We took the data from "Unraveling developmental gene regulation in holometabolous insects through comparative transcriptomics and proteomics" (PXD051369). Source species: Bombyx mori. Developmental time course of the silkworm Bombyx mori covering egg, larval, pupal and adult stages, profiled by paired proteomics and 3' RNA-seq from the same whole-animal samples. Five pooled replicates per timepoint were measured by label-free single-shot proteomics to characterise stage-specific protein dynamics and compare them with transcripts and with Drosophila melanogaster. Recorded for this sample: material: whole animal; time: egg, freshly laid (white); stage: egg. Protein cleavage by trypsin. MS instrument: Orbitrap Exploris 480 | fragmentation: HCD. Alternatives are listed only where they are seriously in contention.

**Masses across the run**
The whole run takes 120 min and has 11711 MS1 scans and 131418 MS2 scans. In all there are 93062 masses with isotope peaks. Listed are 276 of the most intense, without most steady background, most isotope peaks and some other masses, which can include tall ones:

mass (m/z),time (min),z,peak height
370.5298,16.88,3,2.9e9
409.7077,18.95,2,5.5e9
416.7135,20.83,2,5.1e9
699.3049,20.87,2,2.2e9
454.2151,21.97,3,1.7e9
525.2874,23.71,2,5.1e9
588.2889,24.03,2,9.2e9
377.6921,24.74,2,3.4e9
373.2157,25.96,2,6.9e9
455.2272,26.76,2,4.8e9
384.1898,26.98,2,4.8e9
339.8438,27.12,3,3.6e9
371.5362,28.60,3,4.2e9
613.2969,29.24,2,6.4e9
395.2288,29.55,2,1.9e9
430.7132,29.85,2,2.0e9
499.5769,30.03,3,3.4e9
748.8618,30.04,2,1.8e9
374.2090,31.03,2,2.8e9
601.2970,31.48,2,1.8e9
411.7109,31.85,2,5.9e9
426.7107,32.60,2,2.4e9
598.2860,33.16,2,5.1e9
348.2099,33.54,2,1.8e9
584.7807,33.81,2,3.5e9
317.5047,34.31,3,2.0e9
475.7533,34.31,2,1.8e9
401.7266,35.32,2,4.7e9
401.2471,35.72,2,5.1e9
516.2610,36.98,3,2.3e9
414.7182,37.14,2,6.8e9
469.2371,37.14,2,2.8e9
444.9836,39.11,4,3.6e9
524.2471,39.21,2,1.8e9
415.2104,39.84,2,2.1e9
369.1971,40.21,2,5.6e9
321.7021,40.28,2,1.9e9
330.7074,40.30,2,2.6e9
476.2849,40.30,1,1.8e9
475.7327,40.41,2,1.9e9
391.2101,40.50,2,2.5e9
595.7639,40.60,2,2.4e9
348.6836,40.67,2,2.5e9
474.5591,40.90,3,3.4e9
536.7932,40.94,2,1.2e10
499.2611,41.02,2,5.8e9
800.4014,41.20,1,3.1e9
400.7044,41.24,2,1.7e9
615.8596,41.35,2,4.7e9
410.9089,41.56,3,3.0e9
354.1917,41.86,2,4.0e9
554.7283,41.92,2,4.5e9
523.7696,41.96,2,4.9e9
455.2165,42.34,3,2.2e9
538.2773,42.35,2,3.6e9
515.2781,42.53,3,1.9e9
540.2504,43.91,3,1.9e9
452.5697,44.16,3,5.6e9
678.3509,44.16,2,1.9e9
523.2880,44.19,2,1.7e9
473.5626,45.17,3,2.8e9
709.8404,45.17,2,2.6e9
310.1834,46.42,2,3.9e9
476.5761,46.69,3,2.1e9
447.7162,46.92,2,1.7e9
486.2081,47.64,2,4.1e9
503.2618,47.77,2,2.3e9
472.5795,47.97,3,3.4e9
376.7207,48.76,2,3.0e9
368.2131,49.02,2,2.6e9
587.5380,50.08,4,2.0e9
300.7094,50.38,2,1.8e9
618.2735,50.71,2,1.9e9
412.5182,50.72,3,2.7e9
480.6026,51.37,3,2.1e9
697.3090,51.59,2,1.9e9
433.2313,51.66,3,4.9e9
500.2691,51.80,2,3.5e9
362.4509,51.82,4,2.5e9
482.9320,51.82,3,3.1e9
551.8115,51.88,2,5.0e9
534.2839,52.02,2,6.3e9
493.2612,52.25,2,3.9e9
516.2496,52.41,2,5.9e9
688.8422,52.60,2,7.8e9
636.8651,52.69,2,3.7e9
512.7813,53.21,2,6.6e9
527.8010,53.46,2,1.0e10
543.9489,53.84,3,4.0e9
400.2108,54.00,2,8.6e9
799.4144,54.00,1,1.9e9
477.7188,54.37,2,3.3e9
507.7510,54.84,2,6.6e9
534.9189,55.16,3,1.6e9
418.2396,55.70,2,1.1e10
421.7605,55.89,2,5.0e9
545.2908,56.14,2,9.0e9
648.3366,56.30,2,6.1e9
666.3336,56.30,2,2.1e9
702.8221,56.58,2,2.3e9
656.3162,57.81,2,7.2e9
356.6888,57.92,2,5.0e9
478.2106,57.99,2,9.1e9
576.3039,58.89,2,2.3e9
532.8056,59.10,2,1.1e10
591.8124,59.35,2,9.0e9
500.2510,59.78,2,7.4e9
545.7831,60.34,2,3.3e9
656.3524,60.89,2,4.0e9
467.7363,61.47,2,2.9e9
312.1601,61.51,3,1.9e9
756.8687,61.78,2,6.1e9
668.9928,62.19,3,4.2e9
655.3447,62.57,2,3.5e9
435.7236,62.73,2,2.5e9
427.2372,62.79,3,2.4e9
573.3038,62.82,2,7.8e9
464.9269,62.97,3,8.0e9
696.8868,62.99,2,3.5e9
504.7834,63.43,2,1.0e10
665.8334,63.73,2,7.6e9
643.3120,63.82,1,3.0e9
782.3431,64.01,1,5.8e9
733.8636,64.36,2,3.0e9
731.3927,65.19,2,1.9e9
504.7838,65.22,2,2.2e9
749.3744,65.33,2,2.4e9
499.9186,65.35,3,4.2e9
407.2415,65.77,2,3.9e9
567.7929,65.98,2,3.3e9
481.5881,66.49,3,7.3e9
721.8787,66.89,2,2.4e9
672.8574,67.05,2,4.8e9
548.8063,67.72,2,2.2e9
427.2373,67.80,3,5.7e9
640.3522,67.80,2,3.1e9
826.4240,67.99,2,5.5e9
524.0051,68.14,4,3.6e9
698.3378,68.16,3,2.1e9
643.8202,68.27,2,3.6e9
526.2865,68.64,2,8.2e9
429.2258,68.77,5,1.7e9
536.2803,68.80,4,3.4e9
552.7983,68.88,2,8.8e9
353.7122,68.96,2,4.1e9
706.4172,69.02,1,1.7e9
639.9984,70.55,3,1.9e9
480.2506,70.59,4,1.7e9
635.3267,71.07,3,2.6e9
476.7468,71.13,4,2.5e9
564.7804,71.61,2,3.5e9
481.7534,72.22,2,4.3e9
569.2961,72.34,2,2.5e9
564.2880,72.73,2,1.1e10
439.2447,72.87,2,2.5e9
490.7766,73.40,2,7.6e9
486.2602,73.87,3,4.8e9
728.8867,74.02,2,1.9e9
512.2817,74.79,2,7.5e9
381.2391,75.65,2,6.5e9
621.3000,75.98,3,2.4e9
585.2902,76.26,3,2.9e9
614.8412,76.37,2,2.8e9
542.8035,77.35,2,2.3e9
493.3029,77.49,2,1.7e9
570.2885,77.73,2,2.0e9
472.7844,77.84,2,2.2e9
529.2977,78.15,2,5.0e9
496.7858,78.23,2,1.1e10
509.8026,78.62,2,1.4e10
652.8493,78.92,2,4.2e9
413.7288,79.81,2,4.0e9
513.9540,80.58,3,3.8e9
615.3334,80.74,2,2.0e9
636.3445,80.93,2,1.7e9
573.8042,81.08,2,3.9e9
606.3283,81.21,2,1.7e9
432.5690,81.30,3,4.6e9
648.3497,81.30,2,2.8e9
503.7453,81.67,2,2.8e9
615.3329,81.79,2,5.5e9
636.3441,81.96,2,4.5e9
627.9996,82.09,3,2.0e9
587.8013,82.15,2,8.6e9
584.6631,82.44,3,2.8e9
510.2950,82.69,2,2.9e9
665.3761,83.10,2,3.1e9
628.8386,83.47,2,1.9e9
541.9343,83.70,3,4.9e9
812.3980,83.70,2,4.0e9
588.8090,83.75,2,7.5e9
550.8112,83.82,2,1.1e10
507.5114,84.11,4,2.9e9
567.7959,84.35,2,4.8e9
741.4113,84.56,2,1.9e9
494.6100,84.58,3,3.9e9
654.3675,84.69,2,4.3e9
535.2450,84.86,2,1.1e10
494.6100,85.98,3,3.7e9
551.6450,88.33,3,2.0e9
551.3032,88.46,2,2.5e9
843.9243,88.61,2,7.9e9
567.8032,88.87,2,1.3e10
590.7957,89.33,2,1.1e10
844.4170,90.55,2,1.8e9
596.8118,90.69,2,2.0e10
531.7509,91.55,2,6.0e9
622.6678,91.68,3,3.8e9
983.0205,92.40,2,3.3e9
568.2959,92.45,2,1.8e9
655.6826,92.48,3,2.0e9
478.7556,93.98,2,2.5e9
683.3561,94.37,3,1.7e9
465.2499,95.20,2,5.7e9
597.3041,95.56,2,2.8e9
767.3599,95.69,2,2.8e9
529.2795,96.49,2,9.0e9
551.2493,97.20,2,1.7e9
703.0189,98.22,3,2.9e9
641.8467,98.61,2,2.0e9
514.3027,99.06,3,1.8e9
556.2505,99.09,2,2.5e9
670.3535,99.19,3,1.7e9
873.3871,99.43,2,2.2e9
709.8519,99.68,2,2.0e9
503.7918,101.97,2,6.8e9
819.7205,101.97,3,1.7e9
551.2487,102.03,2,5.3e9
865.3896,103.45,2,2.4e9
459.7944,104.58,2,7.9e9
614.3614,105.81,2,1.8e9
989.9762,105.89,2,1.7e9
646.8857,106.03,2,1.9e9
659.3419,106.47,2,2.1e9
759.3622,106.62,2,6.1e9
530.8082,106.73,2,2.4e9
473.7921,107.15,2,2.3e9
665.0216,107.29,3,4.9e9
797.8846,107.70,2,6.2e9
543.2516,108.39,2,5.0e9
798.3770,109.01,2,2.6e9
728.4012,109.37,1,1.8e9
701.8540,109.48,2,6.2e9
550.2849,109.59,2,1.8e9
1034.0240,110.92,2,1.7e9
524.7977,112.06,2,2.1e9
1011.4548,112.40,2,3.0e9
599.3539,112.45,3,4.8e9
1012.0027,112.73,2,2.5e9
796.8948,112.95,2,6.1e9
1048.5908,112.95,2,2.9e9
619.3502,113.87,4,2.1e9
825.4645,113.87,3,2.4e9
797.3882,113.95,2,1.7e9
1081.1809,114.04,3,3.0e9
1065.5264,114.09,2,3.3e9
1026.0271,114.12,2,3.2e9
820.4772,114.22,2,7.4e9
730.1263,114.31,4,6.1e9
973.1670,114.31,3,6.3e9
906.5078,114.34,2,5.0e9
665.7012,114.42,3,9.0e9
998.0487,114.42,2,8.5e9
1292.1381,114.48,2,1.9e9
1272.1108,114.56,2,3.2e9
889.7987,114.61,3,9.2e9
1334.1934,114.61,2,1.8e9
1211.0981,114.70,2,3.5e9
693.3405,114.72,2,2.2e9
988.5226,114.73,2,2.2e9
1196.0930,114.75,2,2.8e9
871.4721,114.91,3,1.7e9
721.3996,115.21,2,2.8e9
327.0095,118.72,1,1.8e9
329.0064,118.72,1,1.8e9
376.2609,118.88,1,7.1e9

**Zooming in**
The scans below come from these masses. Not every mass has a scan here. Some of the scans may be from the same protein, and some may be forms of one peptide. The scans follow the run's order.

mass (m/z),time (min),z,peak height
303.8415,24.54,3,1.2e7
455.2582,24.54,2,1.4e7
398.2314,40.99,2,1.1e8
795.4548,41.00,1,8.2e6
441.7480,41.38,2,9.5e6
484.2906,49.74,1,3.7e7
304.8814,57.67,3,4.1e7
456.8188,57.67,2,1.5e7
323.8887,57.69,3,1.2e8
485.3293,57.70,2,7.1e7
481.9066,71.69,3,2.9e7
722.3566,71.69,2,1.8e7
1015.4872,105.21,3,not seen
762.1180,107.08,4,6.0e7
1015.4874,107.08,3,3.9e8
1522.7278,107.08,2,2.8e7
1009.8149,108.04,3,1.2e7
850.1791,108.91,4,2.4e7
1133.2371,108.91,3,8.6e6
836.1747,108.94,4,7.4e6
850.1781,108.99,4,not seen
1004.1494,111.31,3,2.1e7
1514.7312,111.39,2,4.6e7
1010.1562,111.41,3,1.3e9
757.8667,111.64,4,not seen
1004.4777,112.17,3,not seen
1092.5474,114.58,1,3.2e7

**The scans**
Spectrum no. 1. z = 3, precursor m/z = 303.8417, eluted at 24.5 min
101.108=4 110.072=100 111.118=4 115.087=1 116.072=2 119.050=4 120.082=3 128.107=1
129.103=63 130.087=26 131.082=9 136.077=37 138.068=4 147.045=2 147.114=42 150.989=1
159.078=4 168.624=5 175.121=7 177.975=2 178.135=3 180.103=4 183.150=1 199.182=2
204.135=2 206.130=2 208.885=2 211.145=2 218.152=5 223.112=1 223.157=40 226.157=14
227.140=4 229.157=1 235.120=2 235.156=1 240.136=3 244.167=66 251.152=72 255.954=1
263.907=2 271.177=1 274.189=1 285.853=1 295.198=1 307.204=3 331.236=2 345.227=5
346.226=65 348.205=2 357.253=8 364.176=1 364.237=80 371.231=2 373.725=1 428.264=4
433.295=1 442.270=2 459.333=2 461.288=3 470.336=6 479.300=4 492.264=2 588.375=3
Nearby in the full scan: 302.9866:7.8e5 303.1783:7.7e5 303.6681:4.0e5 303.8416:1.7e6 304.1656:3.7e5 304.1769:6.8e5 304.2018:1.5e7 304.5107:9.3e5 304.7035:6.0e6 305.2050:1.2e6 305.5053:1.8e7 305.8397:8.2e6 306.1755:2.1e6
Ion assignments: 129.103 (y1-H2O), 147.114 (y1), 136.077 (immonium Y), 130.087 (y1-NH3), 218.152 (y2), 101.108 (immonium K), 588.375 (y5), 331.236 (y3), 459.333 (y4), 223.112 (a2), 373.725 (y7²⁺)
Peptide call: YSAEKIAK
Confidence in the match: confident, 99%
Could also be: none
Protein: Vitellogenin (VG, Q27309)

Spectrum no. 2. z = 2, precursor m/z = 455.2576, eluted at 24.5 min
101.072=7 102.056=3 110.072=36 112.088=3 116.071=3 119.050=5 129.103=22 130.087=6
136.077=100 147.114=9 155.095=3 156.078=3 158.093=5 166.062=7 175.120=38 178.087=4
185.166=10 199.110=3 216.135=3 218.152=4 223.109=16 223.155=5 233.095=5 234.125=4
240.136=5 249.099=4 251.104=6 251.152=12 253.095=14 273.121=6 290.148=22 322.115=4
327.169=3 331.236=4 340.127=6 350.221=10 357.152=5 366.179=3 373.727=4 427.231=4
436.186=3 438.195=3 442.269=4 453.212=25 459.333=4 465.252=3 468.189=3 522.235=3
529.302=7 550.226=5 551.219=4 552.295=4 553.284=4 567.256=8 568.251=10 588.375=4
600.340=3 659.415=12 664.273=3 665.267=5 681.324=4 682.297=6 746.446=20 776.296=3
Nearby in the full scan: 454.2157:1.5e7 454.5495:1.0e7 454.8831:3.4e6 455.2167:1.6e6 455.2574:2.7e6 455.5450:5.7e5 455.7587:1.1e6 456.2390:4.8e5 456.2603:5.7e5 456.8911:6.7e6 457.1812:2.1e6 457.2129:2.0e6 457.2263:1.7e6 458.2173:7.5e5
The same neutral mass as scan 1, at another charge and at about the same time. Recurring here: scan 1's y1, y2, y3, y4, y5 and y7²⁺.
Ion assignments: 136.077 (immonium Y), 129.103 (y1-H2O), 290.148 (b5²⁺), 746.446 (y7), 223.109 (a2), 659.415 (y6), 147.114 (y1), 130.087 (y1-NH3), 251.104 (b2), 233.095 (b2-H2O), 442.269 (int AEKI), 218.152 (y2), 331.236 (y3), 459.333 (y4), 588.375 (y5), 373.727 (y7²⁺), 102.056 (immonium E)
Peptide call: YSAEKIAK
Confidence in the match: confident, 99%
Could also be: none
Protein: Vitellogenin (VG, Q27309)
Probable second peptide in the scan: VIHDSQNNYDR/3 at m/z 454.21, with 175.120 (y1), 350.221 (b3), 453.212 (y3), 465.252 (b4), 567.256 (y4)

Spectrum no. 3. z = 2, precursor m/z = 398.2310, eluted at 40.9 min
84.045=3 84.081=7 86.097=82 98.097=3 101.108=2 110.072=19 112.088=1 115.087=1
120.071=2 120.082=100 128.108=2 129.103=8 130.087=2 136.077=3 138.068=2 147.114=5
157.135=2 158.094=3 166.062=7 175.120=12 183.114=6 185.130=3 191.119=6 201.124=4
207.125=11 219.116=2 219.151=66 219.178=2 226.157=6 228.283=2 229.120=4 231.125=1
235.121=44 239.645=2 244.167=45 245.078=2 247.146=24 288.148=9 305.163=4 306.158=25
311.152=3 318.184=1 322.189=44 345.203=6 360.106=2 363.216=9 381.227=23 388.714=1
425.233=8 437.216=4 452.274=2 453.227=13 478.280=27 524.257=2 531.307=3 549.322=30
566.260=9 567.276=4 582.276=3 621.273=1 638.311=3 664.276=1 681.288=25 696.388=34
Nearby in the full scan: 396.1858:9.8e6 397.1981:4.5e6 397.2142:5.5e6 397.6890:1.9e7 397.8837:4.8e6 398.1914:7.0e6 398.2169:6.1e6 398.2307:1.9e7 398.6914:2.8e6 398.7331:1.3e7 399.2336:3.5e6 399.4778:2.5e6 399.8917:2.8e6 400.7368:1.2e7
Ion assignments: 120.082 (immonium F), 219.151 (a2), 244.167 (y2), 235.121 (int PH), 696.388 (y6), 549.322 (y5), 478.280 (y4), 306.158 (int APH), 247.146 (b2), 381.227 (y3), 110.072 (immonium H), 453.227 (int FAPH), 207.125 (int PH-CO), 363.216 (y3-H2O), 129.103 (y1-H2O), 84.081 (immonium K-NH3), 226.157 (y2-H2O), 191.119 (int FA-CO), 147.114 (y1), 219.116 (int FA), 130.087 (y1-NH3), 239.645 (y4²⁺), 101.108 (immonium K), 318.184 (b3)
Peptide call: VFAPHPK
Confidence in the match: confident, 99%
Could also be: none
Protein: Vitellogenin (VG, Q27309)

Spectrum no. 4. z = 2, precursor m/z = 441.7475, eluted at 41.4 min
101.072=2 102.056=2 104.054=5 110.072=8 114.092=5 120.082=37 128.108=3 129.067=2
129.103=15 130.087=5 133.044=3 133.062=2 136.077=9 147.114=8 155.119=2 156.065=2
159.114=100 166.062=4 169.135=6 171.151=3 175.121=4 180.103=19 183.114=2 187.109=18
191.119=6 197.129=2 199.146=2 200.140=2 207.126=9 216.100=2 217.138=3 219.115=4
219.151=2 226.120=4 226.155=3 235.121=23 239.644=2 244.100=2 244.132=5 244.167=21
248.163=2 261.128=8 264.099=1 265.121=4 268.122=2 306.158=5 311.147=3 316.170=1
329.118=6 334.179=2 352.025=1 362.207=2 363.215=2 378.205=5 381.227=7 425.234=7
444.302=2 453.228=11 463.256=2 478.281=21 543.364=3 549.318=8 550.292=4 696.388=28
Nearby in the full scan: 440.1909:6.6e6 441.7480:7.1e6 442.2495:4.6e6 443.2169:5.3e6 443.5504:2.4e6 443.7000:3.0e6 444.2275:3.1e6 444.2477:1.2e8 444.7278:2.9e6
Relative to scan 3, this peptide measures about 87.03 Da heavier. Shared peaks include scan 3's y1, y2, y3, y4, y4²⁺, y5 and y6. Shifted by that mass: scan 3's b2 to 334.179 (b3 here).
Ion assignments: 159.114 (a2), 120.082 (immonium F), 696.388 (y6), 235.121 (int PH), 244.167 (y2), 478.281 (y4), 187.109 (b2), 129.103 (y1-H2O), 453.228 (int FAPH), 207.126 (int PH-CO), 147.114 (y1), 110.072 (immonium H), 549.318 (y5), 381.227 (y3), 191.119 (int FA-CO), 130.087 (y1-NH3), 306.158 (int APH), 219.115 (int FA), 226.155 (y2-H2O), 363.215 (y3-H2O), 334.179 (b3), 239.644 (y4²⁺), 316.170 (b3-H2O)
Peptide call: SVFAPHPK
Confidence in the match: confident, 99%
Could also be: none
Protein: Vitellogenin (VG, Q27309)

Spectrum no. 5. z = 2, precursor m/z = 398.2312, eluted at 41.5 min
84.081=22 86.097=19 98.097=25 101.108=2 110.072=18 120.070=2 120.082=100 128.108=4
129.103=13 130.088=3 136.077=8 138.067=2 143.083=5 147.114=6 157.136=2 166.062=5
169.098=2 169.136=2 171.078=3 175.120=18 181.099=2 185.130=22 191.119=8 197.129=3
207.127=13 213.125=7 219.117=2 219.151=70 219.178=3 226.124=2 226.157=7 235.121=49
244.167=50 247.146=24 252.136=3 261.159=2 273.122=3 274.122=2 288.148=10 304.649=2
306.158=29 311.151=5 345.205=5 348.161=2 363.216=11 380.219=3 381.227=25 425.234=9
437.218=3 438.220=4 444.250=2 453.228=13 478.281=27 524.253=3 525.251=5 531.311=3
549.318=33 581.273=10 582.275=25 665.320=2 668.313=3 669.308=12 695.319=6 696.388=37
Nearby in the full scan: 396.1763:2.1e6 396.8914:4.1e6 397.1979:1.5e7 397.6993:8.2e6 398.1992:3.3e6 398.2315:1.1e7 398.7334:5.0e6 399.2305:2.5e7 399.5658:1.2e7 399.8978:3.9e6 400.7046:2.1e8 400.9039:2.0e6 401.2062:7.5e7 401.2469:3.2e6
The same precursor as scan 3. The peaks in common include scan 3's b2, y1, y2, y3, y4, y5 and y6.
Ion assignments: 120.082 (immonium F), 219.151 (a2), 244.167 (y2), 235.121 (int PH), 696.388 (y6), 549.318 (y5), 306.158 (int APH), 478.281 (y4), 381.227 (y3), 247.146 (b2), 84.081 (immonium K-NH3), 110.072 (immonium H), 129.103 (y1-H2O), 453.228 (int FAPH), 207.127 (int PH-CO), 363.216 (y3-H2O), 191.119 (int FA-CO), 226.157 (y2-H2O), 147.114 (y1), 130.088 (y1-NH3), 219.117 (int FA), 169.098 (int AP), 101.108 (immonium K)
Peptide call: VFAPHPK
Confidence in the match: confident, 99%
Could also be: none
Protein: Vitellogenin (VG, Q27309)

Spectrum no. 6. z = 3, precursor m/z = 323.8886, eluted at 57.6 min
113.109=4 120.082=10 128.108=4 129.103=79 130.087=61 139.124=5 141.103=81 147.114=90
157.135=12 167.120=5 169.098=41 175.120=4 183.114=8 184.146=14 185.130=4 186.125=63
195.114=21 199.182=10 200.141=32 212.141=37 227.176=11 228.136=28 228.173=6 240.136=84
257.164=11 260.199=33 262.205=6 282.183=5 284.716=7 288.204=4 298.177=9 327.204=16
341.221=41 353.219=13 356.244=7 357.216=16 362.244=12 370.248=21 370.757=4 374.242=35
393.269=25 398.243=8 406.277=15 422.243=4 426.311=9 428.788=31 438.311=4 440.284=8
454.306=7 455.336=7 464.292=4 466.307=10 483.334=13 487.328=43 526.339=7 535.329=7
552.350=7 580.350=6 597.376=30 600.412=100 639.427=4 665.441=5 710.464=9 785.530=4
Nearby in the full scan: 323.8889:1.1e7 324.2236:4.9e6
Ion assignments: 600.412 (y5), 147.114 (y1), 129.103 (y1-H2O), 130.087 (y1-NH3), 487.328 (y4), 341.221 (int LLN), 374.242 (y3), 260.199 (y2), 428.788 (y7²⁺), 393.269 (y6²⁺), 370.248 (b3), 357.216 (y3-NH3), 483.334 (b4), 353.219 (b3-NH3), 157.135 (a2), 466.307 (b4-NH3), 710.464 (b6), 526.339 (int K(+57.02)LLN), 455.336 (a4), 454.306 (int LLNI), 167.120 (b2-H2O), 185.130 (b2), 785.530 (y6)
Peptide call: IAK(+57.02)LLNIK
Confidence in the match: probable, 90%
Could also be: none
Protein: Vitellogenin (VG, Q27309)

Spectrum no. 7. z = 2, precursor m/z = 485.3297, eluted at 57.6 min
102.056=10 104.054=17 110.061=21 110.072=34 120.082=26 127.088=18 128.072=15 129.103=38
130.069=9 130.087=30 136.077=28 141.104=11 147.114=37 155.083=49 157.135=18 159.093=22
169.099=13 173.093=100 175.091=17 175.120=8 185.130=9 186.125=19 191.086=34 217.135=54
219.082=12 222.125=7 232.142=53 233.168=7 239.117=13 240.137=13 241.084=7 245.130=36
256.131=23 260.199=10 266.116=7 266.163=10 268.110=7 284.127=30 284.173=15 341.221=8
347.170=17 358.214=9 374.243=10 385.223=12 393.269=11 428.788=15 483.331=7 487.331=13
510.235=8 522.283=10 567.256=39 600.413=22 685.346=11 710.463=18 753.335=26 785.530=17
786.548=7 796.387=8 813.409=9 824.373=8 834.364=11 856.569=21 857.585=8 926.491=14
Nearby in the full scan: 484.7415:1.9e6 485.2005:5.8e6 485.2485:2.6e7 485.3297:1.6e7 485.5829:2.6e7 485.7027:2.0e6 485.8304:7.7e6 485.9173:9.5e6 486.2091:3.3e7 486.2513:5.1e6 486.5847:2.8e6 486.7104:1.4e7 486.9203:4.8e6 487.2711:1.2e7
The same neutral mass as scan 6, in a different charge state and at about the same time. Shared peaks include scan 6's y1, y2, y3, y4, y5, y6, y6²⁺ and y7²⁺.
Ion assignments: 129.103 (y1-H2O), 147.114 (y1), 130.087 (y1-NH3), 600.413 (y5), 856.569 (y7), 157.135 (a2), 710.463 (b6), 785.530 (y6), 428.788 (y7²⁺), 487.331 (y4), 393.269 (y6²⁺), 374.243 (y3), 260.199 (y2), 185.130 (b2), 483.331 (b4), 233.168 (b4-H2O²⁺)
Peptide call: IAK(+57.02)LLNIK
Confidence in the match: probable, 90%
Could also be: none
Protein: Vitellogenin (VG, Q27309)

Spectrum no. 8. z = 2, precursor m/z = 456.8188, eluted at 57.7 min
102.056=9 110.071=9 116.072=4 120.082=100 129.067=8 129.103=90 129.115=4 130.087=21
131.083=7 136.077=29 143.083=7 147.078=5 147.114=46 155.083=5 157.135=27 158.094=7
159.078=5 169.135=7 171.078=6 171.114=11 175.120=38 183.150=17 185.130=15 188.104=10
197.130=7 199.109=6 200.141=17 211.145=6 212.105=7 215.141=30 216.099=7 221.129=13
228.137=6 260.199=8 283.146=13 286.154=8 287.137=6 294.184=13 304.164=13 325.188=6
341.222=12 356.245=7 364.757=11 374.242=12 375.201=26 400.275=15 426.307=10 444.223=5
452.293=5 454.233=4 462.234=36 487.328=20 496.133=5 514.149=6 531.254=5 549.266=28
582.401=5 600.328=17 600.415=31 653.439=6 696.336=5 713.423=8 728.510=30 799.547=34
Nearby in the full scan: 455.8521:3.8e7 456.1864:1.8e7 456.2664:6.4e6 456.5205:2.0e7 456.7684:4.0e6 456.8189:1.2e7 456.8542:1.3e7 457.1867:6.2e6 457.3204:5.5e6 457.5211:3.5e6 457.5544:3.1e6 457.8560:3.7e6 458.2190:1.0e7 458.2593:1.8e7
Relative to scan 6, this peptide measures about 57.02 Da lighter. The peaks in common include that scan's b2, y1, y2, y3, y4 and y5. Shifted by that mass, divided by the ion's charge: scan 6's b4 to 426.307, b6 to 653.439, y6 to 728.510, y6²⁺ to 364.757, y7²⁺ to 400.275.
Ion assignments: 129.103 (y1-H2O), 147.114 (y1), 799.547 (y7), 600.415 (y5), 728.510 (y6), 157.135 (a2), 130.087 (y1-NH3), 487.328 (y4), 400.275 (y7²⁺), 185.130 (b2), 341.222 (int LLN), 374.242 (y3), 364.757 (y6²⁺), 426.307 (b4), 260.199 (y2), 356.245 (y6-NH3²⁺), 653.439 (b6)
Peptide call: IAKLLNIK
Confidence in the match: confident, 99%
Could also be: none
Protein: Vitellogenin (VG, Q27309)

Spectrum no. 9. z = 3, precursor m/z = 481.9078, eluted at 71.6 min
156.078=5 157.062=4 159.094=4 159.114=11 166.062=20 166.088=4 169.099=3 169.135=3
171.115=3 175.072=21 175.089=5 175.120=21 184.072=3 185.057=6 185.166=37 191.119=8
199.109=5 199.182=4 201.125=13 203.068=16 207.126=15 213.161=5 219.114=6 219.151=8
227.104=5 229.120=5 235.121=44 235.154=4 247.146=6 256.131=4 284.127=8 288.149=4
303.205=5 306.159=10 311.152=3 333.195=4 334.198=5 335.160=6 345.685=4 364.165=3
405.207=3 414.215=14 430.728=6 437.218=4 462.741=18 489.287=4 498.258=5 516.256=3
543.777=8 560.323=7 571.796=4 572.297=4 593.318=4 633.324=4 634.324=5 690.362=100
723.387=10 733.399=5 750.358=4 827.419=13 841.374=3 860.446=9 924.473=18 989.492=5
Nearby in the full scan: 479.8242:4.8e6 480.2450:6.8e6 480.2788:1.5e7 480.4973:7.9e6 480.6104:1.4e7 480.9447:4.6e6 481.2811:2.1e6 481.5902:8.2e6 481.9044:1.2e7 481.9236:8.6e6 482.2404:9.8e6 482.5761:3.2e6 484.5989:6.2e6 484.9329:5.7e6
Ion assignments: 690.362 (y5), 235.121 (int PH), 175.072 (a2), 175.120 (y1), 924.473 (y7), 462.741 (y7²⁺), 203.068 (b2), 207.126 (int PH-CO), 414.215 (y6²⁺), 827.419 (y6), 306.159 (int APH), 284.127 (b3-H2O), 219.151 (int VF-CO), 185.057 (b2-H2O), 219.114 (y3²⁺), 247.146 (int VF), 498.258 (y8²⁺), 989.492 (b9-H2O), 572.297 (y9²⁺ isotope), 571.796 (y9²⁺), 345.685 (y5²⁺), 288.149 (y4-H2O²⁺), 750.358 (int PHPK(+27.99)FD), 437.218 (y3), 169.099 (int AP), 405.207 (y6-H2O²⁺)
Peptide call: DSVFAPHPK(+27.99)FDR
Confidence in the match: probable, 90%
Could also be: none
Protein: Vitellogenin (VG, Q27309)

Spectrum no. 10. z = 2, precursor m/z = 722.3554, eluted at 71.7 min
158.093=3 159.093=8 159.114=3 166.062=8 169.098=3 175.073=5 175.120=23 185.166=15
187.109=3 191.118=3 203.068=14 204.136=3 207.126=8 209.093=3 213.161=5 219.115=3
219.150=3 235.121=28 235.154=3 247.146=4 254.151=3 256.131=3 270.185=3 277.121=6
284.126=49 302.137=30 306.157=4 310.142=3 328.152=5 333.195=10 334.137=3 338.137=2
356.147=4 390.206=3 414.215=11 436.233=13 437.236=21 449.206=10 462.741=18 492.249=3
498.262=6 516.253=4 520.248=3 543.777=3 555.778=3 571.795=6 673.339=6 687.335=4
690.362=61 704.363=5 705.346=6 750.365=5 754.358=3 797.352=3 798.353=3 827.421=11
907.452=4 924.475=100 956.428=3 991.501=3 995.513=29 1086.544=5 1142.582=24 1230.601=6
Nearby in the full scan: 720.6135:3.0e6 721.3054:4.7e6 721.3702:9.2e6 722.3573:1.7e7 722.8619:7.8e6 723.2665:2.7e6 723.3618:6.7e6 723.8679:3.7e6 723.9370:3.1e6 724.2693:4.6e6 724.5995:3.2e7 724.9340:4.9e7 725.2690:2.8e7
Same neutral mass as scan 9, at another charge and at about the same time. Shared peaks include scan 9's y1, y5, y6, y6²⁺, y7, y7²⁺, y8²⁺ and y9²⁺.
Ion assignments: 924.475 (y7), 690.362 (y5), 284.126 (b3-H2O), 302.137 (b3), 995.513 (y8), 235.121 (int PH), 1142.582 (y9), 175.120 (y1), 462.741 (y7²⁺), 203.068 (b2), 414.215 (y6²⁺), 827.421 (y6), 449.206 (b4), 207.126 (int PH-CO), 498.262 (y8²⁺), 571.795 (y9²⁺), 673.339 (y5-NH3), 175.073 (a2), 750.365 (int PHPK(+27.99)FD), 247.146 (int VF), 516.253 (int PK(+27.99)FD), 907.452 (y7-NH3), 306.157 (int APH), 219.115 (int FA), 169.098 (int AP), 254.151 (int PK(+27.99)), 187.109 (int SV), 158.093 (y1-NH3), 219.150 (int VF-CO), 191.118 (int FA-CO), 492.249 (a5), 159.114 (int SV-CO), 520.248 (b5), 754.358 (b7)
Peptide call: DSVFAPHPK(+27.99)FDR
Confidence in the match: probable, 90%
Could also be: none
Protein: Vitellogenin (VG, Q27309)

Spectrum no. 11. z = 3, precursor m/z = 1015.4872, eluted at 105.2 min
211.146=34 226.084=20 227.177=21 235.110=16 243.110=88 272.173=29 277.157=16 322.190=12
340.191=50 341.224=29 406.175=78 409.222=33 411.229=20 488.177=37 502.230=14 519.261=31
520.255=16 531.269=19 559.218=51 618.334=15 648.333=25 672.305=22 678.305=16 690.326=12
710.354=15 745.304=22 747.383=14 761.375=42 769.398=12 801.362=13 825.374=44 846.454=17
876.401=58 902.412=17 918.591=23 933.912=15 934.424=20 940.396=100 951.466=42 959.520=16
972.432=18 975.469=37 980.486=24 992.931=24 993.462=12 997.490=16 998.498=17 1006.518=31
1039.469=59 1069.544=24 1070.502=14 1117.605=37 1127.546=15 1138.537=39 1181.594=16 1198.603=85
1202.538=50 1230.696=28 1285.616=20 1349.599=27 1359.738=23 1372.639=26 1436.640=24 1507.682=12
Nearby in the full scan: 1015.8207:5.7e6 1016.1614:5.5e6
Ion assignments: 940.396 (y7), 1198.603 (b10), 1039.469 (y8), 876.401 (y7-CH4SO), 340.191 (int EPL), 1202.538 (y9), 825.374 (y6), 761.375 (y6-CH4SO), 1138.537 (y9-CH4SO), 975.469 (y8-CH4SO), 341.224 (b3), 1349.599 (y10), 1372.639 (y11-CH4SO), 648.333 (b11²⁺), 1436.640 (y11), 227.177 (b2), 411.229 (int PLEA), 531.269 (y4), 678.305 (y5), 769.398 (b13²⁺), 1507.682 (y12)
Peptide call: LLNIKNDEEEPLEASFYVDFM(+15.99)NNQR
Confidence in the match: confident, 99%
Could also be: none
Protein: Vitellogenin (VG, Q27309)

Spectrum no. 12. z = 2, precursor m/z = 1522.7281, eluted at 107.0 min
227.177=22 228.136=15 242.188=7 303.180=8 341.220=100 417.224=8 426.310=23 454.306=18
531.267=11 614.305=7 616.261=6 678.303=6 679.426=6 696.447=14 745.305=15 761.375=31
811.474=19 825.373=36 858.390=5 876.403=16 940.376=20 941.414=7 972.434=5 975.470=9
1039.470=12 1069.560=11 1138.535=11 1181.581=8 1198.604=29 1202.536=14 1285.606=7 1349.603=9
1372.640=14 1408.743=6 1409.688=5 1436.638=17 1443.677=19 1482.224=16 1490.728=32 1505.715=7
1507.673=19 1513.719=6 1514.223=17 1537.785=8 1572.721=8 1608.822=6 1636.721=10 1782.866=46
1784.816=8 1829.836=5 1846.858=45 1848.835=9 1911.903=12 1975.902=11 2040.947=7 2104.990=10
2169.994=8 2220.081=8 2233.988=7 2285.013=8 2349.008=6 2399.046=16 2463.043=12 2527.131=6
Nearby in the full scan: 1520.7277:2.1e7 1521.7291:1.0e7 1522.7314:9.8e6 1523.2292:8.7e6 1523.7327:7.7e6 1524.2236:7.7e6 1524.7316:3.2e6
Same neutral mass as scan 11, at another charge, but 2 min later. The peaks in common include that scan's y4, y5, y6, y8, y9, y10, y11 and y12.
Ion assignments: 341.220 (b3), 1782.866 (y15-CH4SO), 1846.858 (y15), 825.373 (y6), 1490.728 (precursor-CH4SO²⁺), 761.375 (y6-CH4SO), 1198.604 (b10), 426.310 (a4), 227.177 (b2), 1507.673 (y12), 811.474 (b7), 1443.677 (y12-CH4SO), 454.306 (b4), 1436.638 (y11), 1514.223 (precursor-NH3²⁺), 876.403 (y7-CH4SO), 2399.046 (y20-CH4SO), 228.136 (int LN), 1372.640 (y11-CH4SO), 696.447 (b6), 1202.536 (y9), 1039.470 (y8), 2463.043 (y20), 1911.903 (y16-CH4SO), 1138.535 (y9-CH4SO), 531.267 (y4), 1069.560 (b9), 1975.902 (y16), 1636.721 (y13), 975.470 (y8-CH4SO), 1349.603 (y10), 1181.581 (b10-NH3), 303.180 (y2), 1537.785 (b13), 1572.721 (y13-CH4SO), 2285.013 (y19-CH4SO), 2169.994 (y18-CH4SO), 417.224 (y3), 2220.081 (b19), 2040.947 (y17-CH4SO), 1285.606 (y10-CH4SO), 614.305 (y5-CH4SO), 242.188 (int IK), 2233.988 (y18), 1408.743 (b12), 1608.822 (b14), 2349.008 (y19), 1513.719 (precursor-H2O²⁺), 678.303 (y5), 1829.836 (y15-NH3)
Peptide call: LLNIKNDEEEPLEASFYVDFM(+15.99)NNQR
Confidence in the match: confident, 99%
Could also be: none
Protein: Vitellogenin (VG, Q27309)

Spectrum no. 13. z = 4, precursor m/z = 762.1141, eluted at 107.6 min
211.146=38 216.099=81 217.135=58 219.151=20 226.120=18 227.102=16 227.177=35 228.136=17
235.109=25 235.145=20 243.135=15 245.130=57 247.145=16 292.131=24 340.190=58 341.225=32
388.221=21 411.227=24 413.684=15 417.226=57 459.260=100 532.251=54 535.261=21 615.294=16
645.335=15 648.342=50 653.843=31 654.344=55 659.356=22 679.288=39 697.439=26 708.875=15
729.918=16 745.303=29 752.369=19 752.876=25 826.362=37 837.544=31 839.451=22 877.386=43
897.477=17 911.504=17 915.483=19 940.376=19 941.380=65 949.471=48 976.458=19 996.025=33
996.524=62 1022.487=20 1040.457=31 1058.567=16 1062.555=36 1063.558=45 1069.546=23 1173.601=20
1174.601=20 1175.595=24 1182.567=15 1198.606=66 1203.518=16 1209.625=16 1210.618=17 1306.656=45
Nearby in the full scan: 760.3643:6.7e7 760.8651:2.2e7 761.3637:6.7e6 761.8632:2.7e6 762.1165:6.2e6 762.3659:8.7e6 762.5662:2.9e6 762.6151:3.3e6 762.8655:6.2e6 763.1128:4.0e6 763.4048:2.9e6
Relative to scan 12, this peptide measures about 0.99 Da heavier. Recurring here: that scan's b2, b3, b9, b10 and y3. Shifted by that mass: scan 12's y4 to 532.251, y5 to 679.288, y6 to 826.362, y8 to 1040.457, y9 to 1203.518.
Ion assignments: 1198.606 (b10), 941.380 (y7), 340.190 (int EPL), 417.226 (y3), 532.251 (y4), 648.342 (b11²⁺), 877.386 (y7-CH4SO), 679.288 (y5), 826.362 (y6), 227.177 (b2), 341.225 (b3), 1040.457 (y8), 411.227 (int PLEA), 1069.546 (b9), 976.458 (y8-CH4SO), 1203.518 (y9), 615.294 (y5-CH4SO), 413.684 (y6²⁺)
Peptide call: LLNIKNDEEEPLEASFYVDFM(+15.99)N(+0.98)NQR
Confidence in the match: probable, 85%
Could also be: none
Protein: Vitellogenin (VG, Q27309)

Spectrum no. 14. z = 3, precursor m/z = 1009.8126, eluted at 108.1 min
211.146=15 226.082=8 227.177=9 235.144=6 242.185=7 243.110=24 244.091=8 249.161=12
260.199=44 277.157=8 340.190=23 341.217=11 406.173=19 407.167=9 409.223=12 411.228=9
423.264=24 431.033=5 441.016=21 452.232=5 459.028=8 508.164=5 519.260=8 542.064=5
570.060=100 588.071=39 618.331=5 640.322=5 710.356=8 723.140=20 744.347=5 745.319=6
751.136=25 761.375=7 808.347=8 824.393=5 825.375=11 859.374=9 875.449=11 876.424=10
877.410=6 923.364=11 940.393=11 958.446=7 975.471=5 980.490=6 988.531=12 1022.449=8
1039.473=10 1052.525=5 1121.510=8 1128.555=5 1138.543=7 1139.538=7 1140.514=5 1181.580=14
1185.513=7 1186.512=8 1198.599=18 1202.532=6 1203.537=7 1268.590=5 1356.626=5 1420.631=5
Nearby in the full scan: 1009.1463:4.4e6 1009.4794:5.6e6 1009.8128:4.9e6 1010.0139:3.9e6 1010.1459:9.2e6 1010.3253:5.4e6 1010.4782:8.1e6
Ion assignments: 1181.580 (b10), 825.375 (y6), 923.364 (y7-NH3), 341.217 (b3), 940.393 (y7), 1039.473 (y8), 227.177 (b2), 808.347 (y6-NH3), 1186.512 (y9-NH3 isotope), 1022.449 (y8-NH3), 761.375 (y6-CH4SO), 1185.513 (y9-NH3), 1203.537 (y9 isotope), 1202.532 (y9), 975.471 (y8-CH4SO), 1052.525 (b9)
Peptide call: LLNIKN(-17.03)DEEEPLEASFYVDFM(+15.99)NNQR
Confidence in the match: unlikely, 25%
Could also be: LLN(-17.03)IKNDEEEPLEASFYVDFM(+15.99)NNQR (unlikely, 5%)
The doubt is over which residue is modified.
Protein: Vitellogenin (VG, Q27309), if the peptide is right

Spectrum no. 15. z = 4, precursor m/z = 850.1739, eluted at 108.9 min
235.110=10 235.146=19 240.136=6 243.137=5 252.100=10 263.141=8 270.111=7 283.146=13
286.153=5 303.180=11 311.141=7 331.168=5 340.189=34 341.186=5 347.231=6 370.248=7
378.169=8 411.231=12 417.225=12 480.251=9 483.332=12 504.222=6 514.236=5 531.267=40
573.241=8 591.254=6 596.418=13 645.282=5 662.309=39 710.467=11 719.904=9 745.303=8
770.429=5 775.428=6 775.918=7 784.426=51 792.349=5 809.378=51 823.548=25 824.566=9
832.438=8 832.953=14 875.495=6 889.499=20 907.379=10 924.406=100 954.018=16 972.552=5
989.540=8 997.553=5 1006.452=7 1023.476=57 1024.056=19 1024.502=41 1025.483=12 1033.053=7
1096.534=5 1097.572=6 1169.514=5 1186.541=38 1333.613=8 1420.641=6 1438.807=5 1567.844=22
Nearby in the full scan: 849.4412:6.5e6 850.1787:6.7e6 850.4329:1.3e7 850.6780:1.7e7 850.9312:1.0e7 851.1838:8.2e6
Ion assignments: 924.406 (y7), 1023.476 (y8), 809.378 (y6), 784.426 (b13²⁺), 531.267 (y4), 662.309 (y5), 1186.541 (y9), 340.189 (int EPL), 823.548 (b7), 1567.844 (b13), 889.499 (b15²⁺), 1024.056 (b18-H2O²⁺), 235.146 (int YV-CO), 954.018 (b16²⁺), 832.953 (b14²⁺), 596.418 (b5), 283.146 (int FY-CO), 417.225 (y3), 483.332 (b4), 710.467 (b6), 303.180 (y2), 907.379 (y7-NH3), 235.110 (int SF), 719.904 (b12²⁺), 1333.613 (y10), 263.141 (int YV), 989.540 (b17²⁺), 378.169 (int YVD), 370.248 (b3), 1006.452 (y8-NH3), 1033.053 (b18²⁺), 775.918 (b13-NH3²⁺), 311.141 (int FY), 1420.641 (y11), 1097.572 (b19-H2O²⁺), 775.428 (b13-H2O²⁺), 514.236 (y4-NH3), 792.349 (y6-NH3), 1438.807 (b12), 1169.514 (y9-NH3), 286.153 (y2-NH3), 243.137 (int LE), 645.282 (y5-NH3)
Peptide call: IAK(+57.02)LLNIKNDEEEPLEASFYVDFMNNQR
Confidence in the match: unlikely, 30%
Could also be: (+57.02)-IAKLLNIKNDEEEPLEASFYVDFMNNQR (unlikely, 10%)
The doubt is over which residue is modified.
Protein: Vitellogenin (VG, Q27309), if the peptide is right

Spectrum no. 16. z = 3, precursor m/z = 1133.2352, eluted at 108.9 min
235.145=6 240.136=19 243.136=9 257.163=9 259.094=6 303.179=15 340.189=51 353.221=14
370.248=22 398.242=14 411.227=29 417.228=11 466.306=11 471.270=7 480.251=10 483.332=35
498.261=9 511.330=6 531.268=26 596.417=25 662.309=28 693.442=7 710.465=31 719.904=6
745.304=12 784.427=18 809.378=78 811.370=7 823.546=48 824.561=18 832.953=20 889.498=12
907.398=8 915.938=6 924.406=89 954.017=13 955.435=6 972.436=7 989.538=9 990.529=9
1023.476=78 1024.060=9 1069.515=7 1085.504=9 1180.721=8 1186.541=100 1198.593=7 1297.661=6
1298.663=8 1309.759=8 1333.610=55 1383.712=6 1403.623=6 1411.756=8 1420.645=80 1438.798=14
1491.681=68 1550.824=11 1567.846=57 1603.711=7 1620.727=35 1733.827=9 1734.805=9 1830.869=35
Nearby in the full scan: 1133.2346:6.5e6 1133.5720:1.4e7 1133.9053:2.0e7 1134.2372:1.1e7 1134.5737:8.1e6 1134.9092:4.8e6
Ion assignments: 1186.541 (y9), 924.406 (y7), 1420.645 (y11), 1023.476 (y8), 809.378 (y6), 1491.681 (y12), 1567.846 (b13), 1333.610 (y10), 340.189 (int EPL), 823.546 (b7), 1620.727 (y13), 483.332 (b4), 1830.869 (y15), 710.465 (b6), 411.227 (int PLEA), 662.309 (y5), 531.268 (y4), 596.417 (b5), 370.248 (b3), 832.953 (b14²⁺), 784.427 (b13²⁺), 303.179 (y2), 1438.798 (b12), 353.221 (b3-NH3), 954.017 (b16²⁺), 889.498 (b15²⁺), 417.228 (y3), 466.306 (b4-NH3), 1550.824 (b13-NH3), 498.261 (int PLEAS), 989.538 (b17²⁺), 257.163 (int AK(+57.02)), 243.136 (int LE), 1180.721 (b10), 1309.759 (b11), 693.442 (b6-NH3), 1603.711 (y13-NH3), 719.904 (b12²⁺), 1403.623 (y11-NH3), 259.094 (int EE), 915.938 (y15²⁺)
Peptide call: IAK(+57.02)LLNIKNDEEEPLEASFYVDFMNNQR
Confidence in the match: possible, 40%
Could also be: (+57.02)-IAKLLNIKNDEEEPLEASFYVDFMNNQR (unlikely, 35%)
The doubt is over which residue is modified.
Protein: Vitellogenin (VG, Q27309), if the peptide is right

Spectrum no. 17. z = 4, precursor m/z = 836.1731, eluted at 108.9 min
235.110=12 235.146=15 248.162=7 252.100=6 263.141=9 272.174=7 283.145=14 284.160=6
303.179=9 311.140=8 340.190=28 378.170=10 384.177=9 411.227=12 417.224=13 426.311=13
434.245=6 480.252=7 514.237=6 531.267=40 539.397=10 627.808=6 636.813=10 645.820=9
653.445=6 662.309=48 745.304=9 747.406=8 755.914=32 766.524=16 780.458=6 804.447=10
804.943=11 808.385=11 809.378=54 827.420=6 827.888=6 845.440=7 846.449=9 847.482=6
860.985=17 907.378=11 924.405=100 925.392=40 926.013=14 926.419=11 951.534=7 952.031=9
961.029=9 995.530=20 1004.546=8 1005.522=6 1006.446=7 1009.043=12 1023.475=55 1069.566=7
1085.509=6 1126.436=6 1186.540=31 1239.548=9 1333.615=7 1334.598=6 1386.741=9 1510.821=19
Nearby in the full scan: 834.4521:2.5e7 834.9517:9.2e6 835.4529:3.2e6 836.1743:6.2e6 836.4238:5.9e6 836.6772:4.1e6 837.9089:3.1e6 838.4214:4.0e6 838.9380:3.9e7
Ion assignments: 924.405 (y7), 1023.475 (y8), 809.378 (y6), 662.309 (y5), 531.267 (y4), 755.914 (b13²⁺), 1186.540 (y9), 340.190 (int EPL), 995.530 (b18-H2O²⁺), 1510.821 (b13), 860.985 (b15²⁺), 766.524 (b7), 235.146 (int YV-CO), 283.145 (int FY-CO), 417.224 (y3), 426.311 (b4), 235.110 (int SF), 411.227 (int PLEA), 804.943 (b14²⁺ isotope), 907.378 (y7-NH3), 378.170 (int YVD), 539.397 (b5), 804.447 (b14²⁺), 303.179 (y2), 961.029 (b17²⁺), 263.141 (int YV), 311.140 (int FY), 1004.546 (b18²⁺), 747.406 (b13-NH3²⁺), 1333.615 (y10), 1006.446 (y8-NH3), 1069.566 (b19-NH3²⁺), 653.445 (b6), 514.237 (y4-NH3)
Peptide call: IAKLLNIKNDEEEPLEASFYVDFMNNQR as its M+1 isotope
Confidence in the match: confident, 99%
Could also be: none
Protein: Vitellogenin (VG, Q27309)

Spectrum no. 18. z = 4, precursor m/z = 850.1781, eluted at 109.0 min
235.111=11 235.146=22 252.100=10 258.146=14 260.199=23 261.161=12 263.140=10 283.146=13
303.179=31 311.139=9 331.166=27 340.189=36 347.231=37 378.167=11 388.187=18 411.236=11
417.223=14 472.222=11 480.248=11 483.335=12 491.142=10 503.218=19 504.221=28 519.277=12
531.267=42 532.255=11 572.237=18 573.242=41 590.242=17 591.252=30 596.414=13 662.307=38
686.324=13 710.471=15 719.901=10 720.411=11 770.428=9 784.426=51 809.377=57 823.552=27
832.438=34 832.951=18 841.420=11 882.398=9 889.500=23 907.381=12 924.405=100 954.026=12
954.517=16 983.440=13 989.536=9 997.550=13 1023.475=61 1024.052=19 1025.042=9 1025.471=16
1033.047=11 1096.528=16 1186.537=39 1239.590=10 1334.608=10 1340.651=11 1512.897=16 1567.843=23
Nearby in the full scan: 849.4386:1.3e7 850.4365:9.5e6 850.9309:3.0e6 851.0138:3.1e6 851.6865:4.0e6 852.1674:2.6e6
Compared with scan 12, this peptide measures about 353.24 Da heavier. Recurring here: scan 12's y2, y3 and y4.
Ion assignments: 924.405 (y7), 1023.475 (y8), 809.377 (y6), 784.426 (b13²⁺), 531.267 (y4), 1186.537 (y9), 662.307 (y5), 340.189 (int EPL), 303.179 (y2), 823.552 (b7), 1567.843 (b13), 889.500 (b15²⁺), 235.146 (int YV-CO), 1024.052 (b18-H2O²⁺), 832.951 (b14²⁺), 417.223 (y3), 283.146 (int FY-CO), 596.414 (b5), 483.335 (b4), 907.381 (y7-NH3), 378.167 (int YVD), 235.111 (int SF), 1033.047 (b18²⁺), 263.140 (int YV), 719.901 (b12²⁺), 989.536 (b17²⁺), 311.139 (int FY)
Peptide call: IAK(+57.02)LLNIKNDEEEPLEASFYVDFMNNQR
Confidence in the match: likely, 65%
Could also be: (+57.02)-IAKLLNIKNDEEEPLEASFYVDFMNNQR (unlikely, 5%)
The doubt is over which residue is modified.
Protein: Vitellogenin (VG, Q27309), if the peptide is right

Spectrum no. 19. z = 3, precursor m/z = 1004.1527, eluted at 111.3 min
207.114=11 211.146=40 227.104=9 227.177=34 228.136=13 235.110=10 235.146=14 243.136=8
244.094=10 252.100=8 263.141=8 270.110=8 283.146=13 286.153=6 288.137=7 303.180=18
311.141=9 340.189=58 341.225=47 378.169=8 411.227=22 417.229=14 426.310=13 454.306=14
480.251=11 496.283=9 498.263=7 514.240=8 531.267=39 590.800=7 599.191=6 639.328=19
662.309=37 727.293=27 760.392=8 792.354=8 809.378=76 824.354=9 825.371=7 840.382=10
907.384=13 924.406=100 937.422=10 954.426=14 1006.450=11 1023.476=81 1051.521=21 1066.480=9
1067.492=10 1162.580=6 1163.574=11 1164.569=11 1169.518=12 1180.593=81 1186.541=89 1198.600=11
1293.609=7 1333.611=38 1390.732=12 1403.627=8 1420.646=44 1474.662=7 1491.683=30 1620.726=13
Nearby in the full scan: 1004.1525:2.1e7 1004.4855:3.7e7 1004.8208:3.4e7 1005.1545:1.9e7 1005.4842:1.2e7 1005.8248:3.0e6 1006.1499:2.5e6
Ion assignments: 924.406 (y7), 1186.541 (y9), 1180.593 (b10), 1023.476 (y8), 809.378 (y6), 340.189 (int EPL), 341.225 (b3), 1420.646 (y11), 211.146 (int PL), 531.267 (y4), 1333.611 (y10), 662.309 (y5), 227.177 (b2), 1491.683 (y12), 411.227 (int PLEA), 639.328 (b11²⁺), 303.180 (y2), 235.146 (int YV-CO), 454.306 (b4), 907.384 (y7-NH3), 1620.726 (y13), 228.136 (int LN), 283.146 (int FY-CO), 426.310 (a4), 1390.732 (b12), 1169.518 (y9-NH3), 207.114 (int SF-CO), 1164.569 (b10-NH3 isotope), 1006.450 (y8-NH3), 1163.574 (b10-NH3), 235.110 (int SF), 227.104 (int EP), 311.141 (int FY), 760.392 (b13²⁺), 1403.627 (y11-NH3), 792.354 (y6-NH3), 514.240 (y4-NH3), 243.136 (int LE), 378.169 (int YVD), 263.141 (int YV), 1474.662 (y12-NH3), 590.800 (b10²⁺), 498.263 (int PLEAS), 1162.580 (b10-H2O), 286.153 (y2-NH3)
Peptide call: LLNIKND(-18.01)EEEPLEASFYVDFMNNQR
Confidence in the match: possible, 40%
Could also be: LLNIKNDE(-18.01)EEPLEASFYVDFMNNQR (unlikely, 15%); LLNIKNDEE(-18.01)EPLEASFYVDFMNNQR (unlikely, 15%); LLNIKNDEEE(-18.01)PLEASFYVDFMNNQR (unlikely, 15%)
The doubt is over which residue is modified.
Protein: Vitellogenin (VG, Q27309)

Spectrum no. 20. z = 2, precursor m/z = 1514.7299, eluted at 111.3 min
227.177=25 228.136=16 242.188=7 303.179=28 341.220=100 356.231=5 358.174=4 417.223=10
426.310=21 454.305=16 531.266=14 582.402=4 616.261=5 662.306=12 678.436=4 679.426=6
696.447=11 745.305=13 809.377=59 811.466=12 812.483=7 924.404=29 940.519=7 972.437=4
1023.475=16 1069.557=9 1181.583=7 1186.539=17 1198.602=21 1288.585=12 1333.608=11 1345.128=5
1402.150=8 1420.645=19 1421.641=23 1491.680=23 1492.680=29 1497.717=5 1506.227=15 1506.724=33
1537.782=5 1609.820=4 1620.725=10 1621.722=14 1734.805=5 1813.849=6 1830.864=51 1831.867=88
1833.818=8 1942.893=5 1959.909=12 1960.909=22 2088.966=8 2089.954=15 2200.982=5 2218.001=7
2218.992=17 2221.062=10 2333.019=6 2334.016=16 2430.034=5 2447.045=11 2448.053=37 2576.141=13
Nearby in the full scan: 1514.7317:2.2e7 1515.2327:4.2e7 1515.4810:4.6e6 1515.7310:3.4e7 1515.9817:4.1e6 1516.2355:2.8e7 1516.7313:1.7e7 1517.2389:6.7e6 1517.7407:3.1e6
Relative to scan 11, this peptide measures about 15.99 Da lighter. Recurring here: that scan's b2, b3, b10 and y4. Moved by the same mass: scan 11's y5 to 662.306, y6 to 809.377, y7 to 924.404, y8 to 1023.475, y9 to 1186.539.
Ion assignments: 341.220 (b3), 1831.867 (y15 isotope), 809.377 (y6), 1830.864 (y15), 1506.724 (precursor-NH3²⁺ isotope), 1492.680 (y12 isotope), 924.404 (y7), 303.179 (y2), 227.177 (b2), 1491.680 (y12), 1421.641 (y11 isotope), 1960.909 (y16 isotope), 1198.602 (b10), 426.310 (a4), 1420.645 (y11), 1186.539 (y9), 2218.992 (y18 isotope), 454.305 (b4), 228.136 (int LN), 1023.475 (y8), 1506.227 (precursor-NH3²⁺), 1621.722 (y13 isotope), 531.266 (y4), 811.466 (b7), 1959.909 (y16), 662.306 (y5), 2447.045 (y20), 696.447 (b6), 1333.608 (y10), 1620.725 (y13), 417.223 (y3), 1069.557 (b9), 940.519 (b8), 1181.583 (b10-NH3), 242.188 (int IK), 2218.001 (y18), 1813.849 (y15-NH3), 2333.019 (y19), 1537.782 (b13), 1942.893 (y16-NH3), 2200.982 (y18-NH3), 2430.034 (y20-NH3), 356.231 (int NIK), 678.436 (b6-H2O), 358.174 (int KND), 582.402 (b5)
Peptide call: LLNIKNDEEEPLEASFYVDFMNNQR
Confidence in the match: confident, 99%
Could also be: none
Protein: Vitellogenin (VG, Q27309)

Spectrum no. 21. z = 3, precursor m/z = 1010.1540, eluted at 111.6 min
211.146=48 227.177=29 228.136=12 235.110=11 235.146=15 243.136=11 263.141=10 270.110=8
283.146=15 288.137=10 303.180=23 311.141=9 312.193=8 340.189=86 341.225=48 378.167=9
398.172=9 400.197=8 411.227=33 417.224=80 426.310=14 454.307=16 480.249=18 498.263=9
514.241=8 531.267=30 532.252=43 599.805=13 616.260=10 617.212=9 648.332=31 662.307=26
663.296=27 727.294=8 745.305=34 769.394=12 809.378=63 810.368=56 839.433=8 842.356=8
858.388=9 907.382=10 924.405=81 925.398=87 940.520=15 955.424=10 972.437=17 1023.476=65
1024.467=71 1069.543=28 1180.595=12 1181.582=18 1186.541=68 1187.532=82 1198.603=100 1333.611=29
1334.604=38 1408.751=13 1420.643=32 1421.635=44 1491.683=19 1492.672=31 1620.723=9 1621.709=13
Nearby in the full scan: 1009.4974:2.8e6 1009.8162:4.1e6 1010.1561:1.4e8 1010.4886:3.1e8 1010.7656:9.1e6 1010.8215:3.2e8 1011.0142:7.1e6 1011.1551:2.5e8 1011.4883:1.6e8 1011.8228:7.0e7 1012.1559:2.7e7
The same neutral mass as scan 20, at another charge and at about the same time. Recurring here: scan 20's y6, y7, y8, y9, y10, y11, y12 and y13.
Ion assignments: 1198.603 (b10), 340.189 (int EPL), 924.405 (y7), 417.224 (y3), 1186.541 (y9), 1023.476 (y8), 809.378 (y6), 211.146 (int PL), 341.225 (b3), 1421.635 (y11 isotope), 1334.604 (y10 isotope), 411.227 (int PLEA), 1420.643 (y11), 648.332 (b11²⁺), 531.267 (y4), 1333.611 (y10), 227.177 (b2), 662.307 (y5), 303.180 (y2), 1491.683 (y12), 1181.582 (b10-NH3), 454.307 (b4), 283.146 (int FY-CO), 235.146 (int YV-CO), 940.520 (b8), 426.310 (a4), 1408.751 (b12), 599.805 (b10²⁺), 1180.595 (b10-H2O), 769.394 (b13²⁺), 228.136 (int LN), 243.136 (int LE), 235.110 (int SF), 263.141 (int YV), 907.382 (y7-NH3), 1620.723 (y13), 378.167 (int YVD), 311.141 (int FY), 498.263 (int PLEAS), 398.172 (int SFY), 400.197 (y3-NH3), 514.241 (y4-NH3), 839.433 (b15-H2O²⁺)
Peptide call: LLNIKNDEEEPLEASFYVDFMNNQR
Confidence in the match: confident, 99%
Could also be: none
Protein: Vitellogenin (VG, Q27309)

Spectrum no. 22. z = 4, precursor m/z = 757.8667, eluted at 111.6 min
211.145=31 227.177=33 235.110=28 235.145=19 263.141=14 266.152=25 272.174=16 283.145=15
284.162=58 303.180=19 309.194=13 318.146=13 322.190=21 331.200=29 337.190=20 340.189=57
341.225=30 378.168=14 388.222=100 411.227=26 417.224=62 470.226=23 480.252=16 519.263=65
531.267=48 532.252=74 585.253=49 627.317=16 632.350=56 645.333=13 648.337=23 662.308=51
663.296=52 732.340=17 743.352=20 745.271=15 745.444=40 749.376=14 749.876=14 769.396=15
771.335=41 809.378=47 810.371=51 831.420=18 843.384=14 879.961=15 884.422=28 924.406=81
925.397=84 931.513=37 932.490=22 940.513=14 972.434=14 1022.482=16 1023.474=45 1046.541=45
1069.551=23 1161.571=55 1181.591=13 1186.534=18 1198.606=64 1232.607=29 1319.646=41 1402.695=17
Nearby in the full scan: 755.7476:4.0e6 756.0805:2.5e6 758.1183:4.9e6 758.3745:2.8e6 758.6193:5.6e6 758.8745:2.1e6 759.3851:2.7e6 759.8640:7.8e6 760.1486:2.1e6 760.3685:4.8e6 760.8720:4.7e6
Same neutral mass as scan 21, at another charge and at about the same time. Shared peaks include scan 21's y2, y3, y4, y5, y6, y7, y8 and y9.
Ion assignments: 924.406 (y7), 1198.606 (b10), 417.224 (y3), 340.189 (int EPL), 662.308 (y5), 531.267 (y4), 809.378 (y6), 1023.474 (y8), 227.177 (b2), 411.227 (int PLEA), 1069.551 (b9), 648.337 (b11²⁺), 303.180 (y2), 1186.534 (y9), 769.396 (b13²⁺), 940.513 (b8), 378.168 (int YVD), 645.333 (int PLEASF)
Peptide call: LLNIKNDEEEPLEASFYVDFMNNQR
Confidence in the match: confident, 99%
Could also be: none
Protein: Vitellogenin (VG, Q27309)

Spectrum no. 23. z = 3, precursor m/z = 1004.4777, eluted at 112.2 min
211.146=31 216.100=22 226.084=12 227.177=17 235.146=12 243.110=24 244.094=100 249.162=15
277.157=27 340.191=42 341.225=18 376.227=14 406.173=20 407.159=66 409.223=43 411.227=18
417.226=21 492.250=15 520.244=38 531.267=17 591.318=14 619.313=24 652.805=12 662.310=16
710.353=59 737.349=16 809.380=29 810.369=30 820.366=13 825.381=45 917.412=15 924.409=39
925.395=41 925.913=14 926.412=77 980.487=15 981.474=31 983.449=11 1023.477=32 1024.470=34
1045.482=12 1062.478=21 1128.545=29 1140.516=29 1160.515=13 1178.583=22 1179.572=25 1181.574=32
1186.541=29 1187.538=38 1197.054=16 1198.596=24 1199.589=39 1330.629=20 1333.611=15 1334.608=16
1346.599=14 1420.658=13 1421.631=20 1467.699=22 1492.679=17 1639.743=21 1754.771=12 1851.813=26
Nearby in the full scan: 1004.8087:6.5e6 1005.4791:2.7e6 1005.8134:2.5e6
Relative to scan 22, the neutral mass is about 17.03 Da lighter. Recurring here: scan 22's b2, y3, y4, y5, y6, y7, y8 and y9. Shifted by that mass: that scan's b10 to 1181.574.
Ion assignments: 924.409 (y7), 1187.538 (y9 isotope), 1023.477 (y8), 1181.574 (b10), 809.380 (y6), 1186.541 (y9), 417.226 (y3), 341.225 (b3), 531.267 (y4), 227.177 (b2), 737.349 (y12-H2O²⁺), 1334.608 (y10 isotope), 662.310 (y5), 1333.611 (y10), 1420.658 (y11)
Peptide call: LLNIKN(-17.03)DEEEPLEASFYVDFMNNQR
Confidence in the match: possible, 55%
Could also be: LLN(-17.03)IKNDEEEPLEASFYVDFMNNQR (unlikely, 5%)
The doubt is over which residue is modified.
Protein: Vitellogenin (VG, Q27309), if the peptide is right

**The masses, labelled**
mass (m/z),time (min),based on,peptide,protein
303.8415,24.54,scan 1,YSAEKIAK,VG
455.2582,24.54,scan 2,YSAEKIAK,VG
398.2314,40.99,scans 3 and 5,VFAPHPK,VG
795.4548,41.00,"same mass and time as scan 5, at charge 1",VFAPHPK,VG
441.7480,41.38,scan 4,SVFAPHPK,VG
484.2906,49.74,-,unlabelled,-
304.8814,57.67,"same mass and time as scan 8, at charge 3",IAKLLNIK,VG
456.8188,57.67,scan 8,IAKLLNIK,VG
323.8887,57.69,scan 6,IAK(+57.02)LLNIK,VG
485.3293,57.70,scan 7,IAK(+57.02)LLNIK,VG
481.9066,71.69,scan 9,DSVFAPHPK(+27.99)FDR,VG
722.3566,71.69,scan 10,DSVFAPHPK(+27.99)FDR,VG
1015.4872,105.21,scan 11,LLNIKNDEEEPLEASFYVDFM(+15.99)NNQR,VG
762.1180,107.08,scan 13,LLNIKNDEEEPLEASFYVDFM(+15.99)N(+0.98)NQR,VG
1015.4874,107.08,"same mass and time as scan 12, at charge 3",LLNIKNDEEEPLEASFYVDFM(+15.99)NNQR,VG
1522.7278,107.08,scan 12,LLNIKNDEEEPLEASFYVDFM(+15.99)NNQR,VG
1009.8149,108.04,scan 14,LLNIKN(-17.03)DEEEPLEASFYVDFM(+15.99)NNQR (only a guess),"VG, if the peptide is right"
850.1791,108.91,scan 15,IAK(+57.02)LLNIKNDEEEPLEASFYVDFMNNQR (only a guess),"VG, if the peptide is right"
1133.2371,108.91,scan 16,IAK(+57.02)LLNIKNDEEEPLEASFYVDFMNNQR (only a guess),"VG, if the peptide is right"
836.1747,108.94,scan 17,IAKLLNIKNDEEEPLEASFYVDFMNNQR as its M+1 isotope,VG
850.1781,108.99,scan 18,IAK(+57.02)LLNIKNDEEEPLEASFYVDFMNNQR (uncertain),"VG, if the peptide is right"
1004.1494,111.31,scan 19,LLNIKND(-18.01)EEEPLEASFYVDFMNNQR (site uncertain),VG
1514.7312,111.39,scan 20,LLNIKNDEEEPLEASFYVDFMNNQR,VG
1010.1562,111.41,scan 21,LLNIKNDEEEPLEASFYVDFMNNQR,VG
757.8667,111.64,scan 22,LLNIKNDEEEPLEASFYVDFMNNQR,VG
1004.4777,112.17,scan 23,LLNIKN(-17.03)DEEEPLEASFYVDFMNNQR (uncertain),"VG, if the peptide is right"
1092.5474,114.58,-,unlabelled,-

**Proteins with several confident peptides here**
- Scans 1, 2, 3, 4, 5, 6, 7, 8, 9, 10, 11, 12, 13, 17, 19, 20, 21 and 22: 7 peptides of Vitellogenin (VG, Q27309). These scans cover residues 844-855 and 859-891 of its 1782 residues. Scans 14, 15, 16, 18 and 23 may belong here too.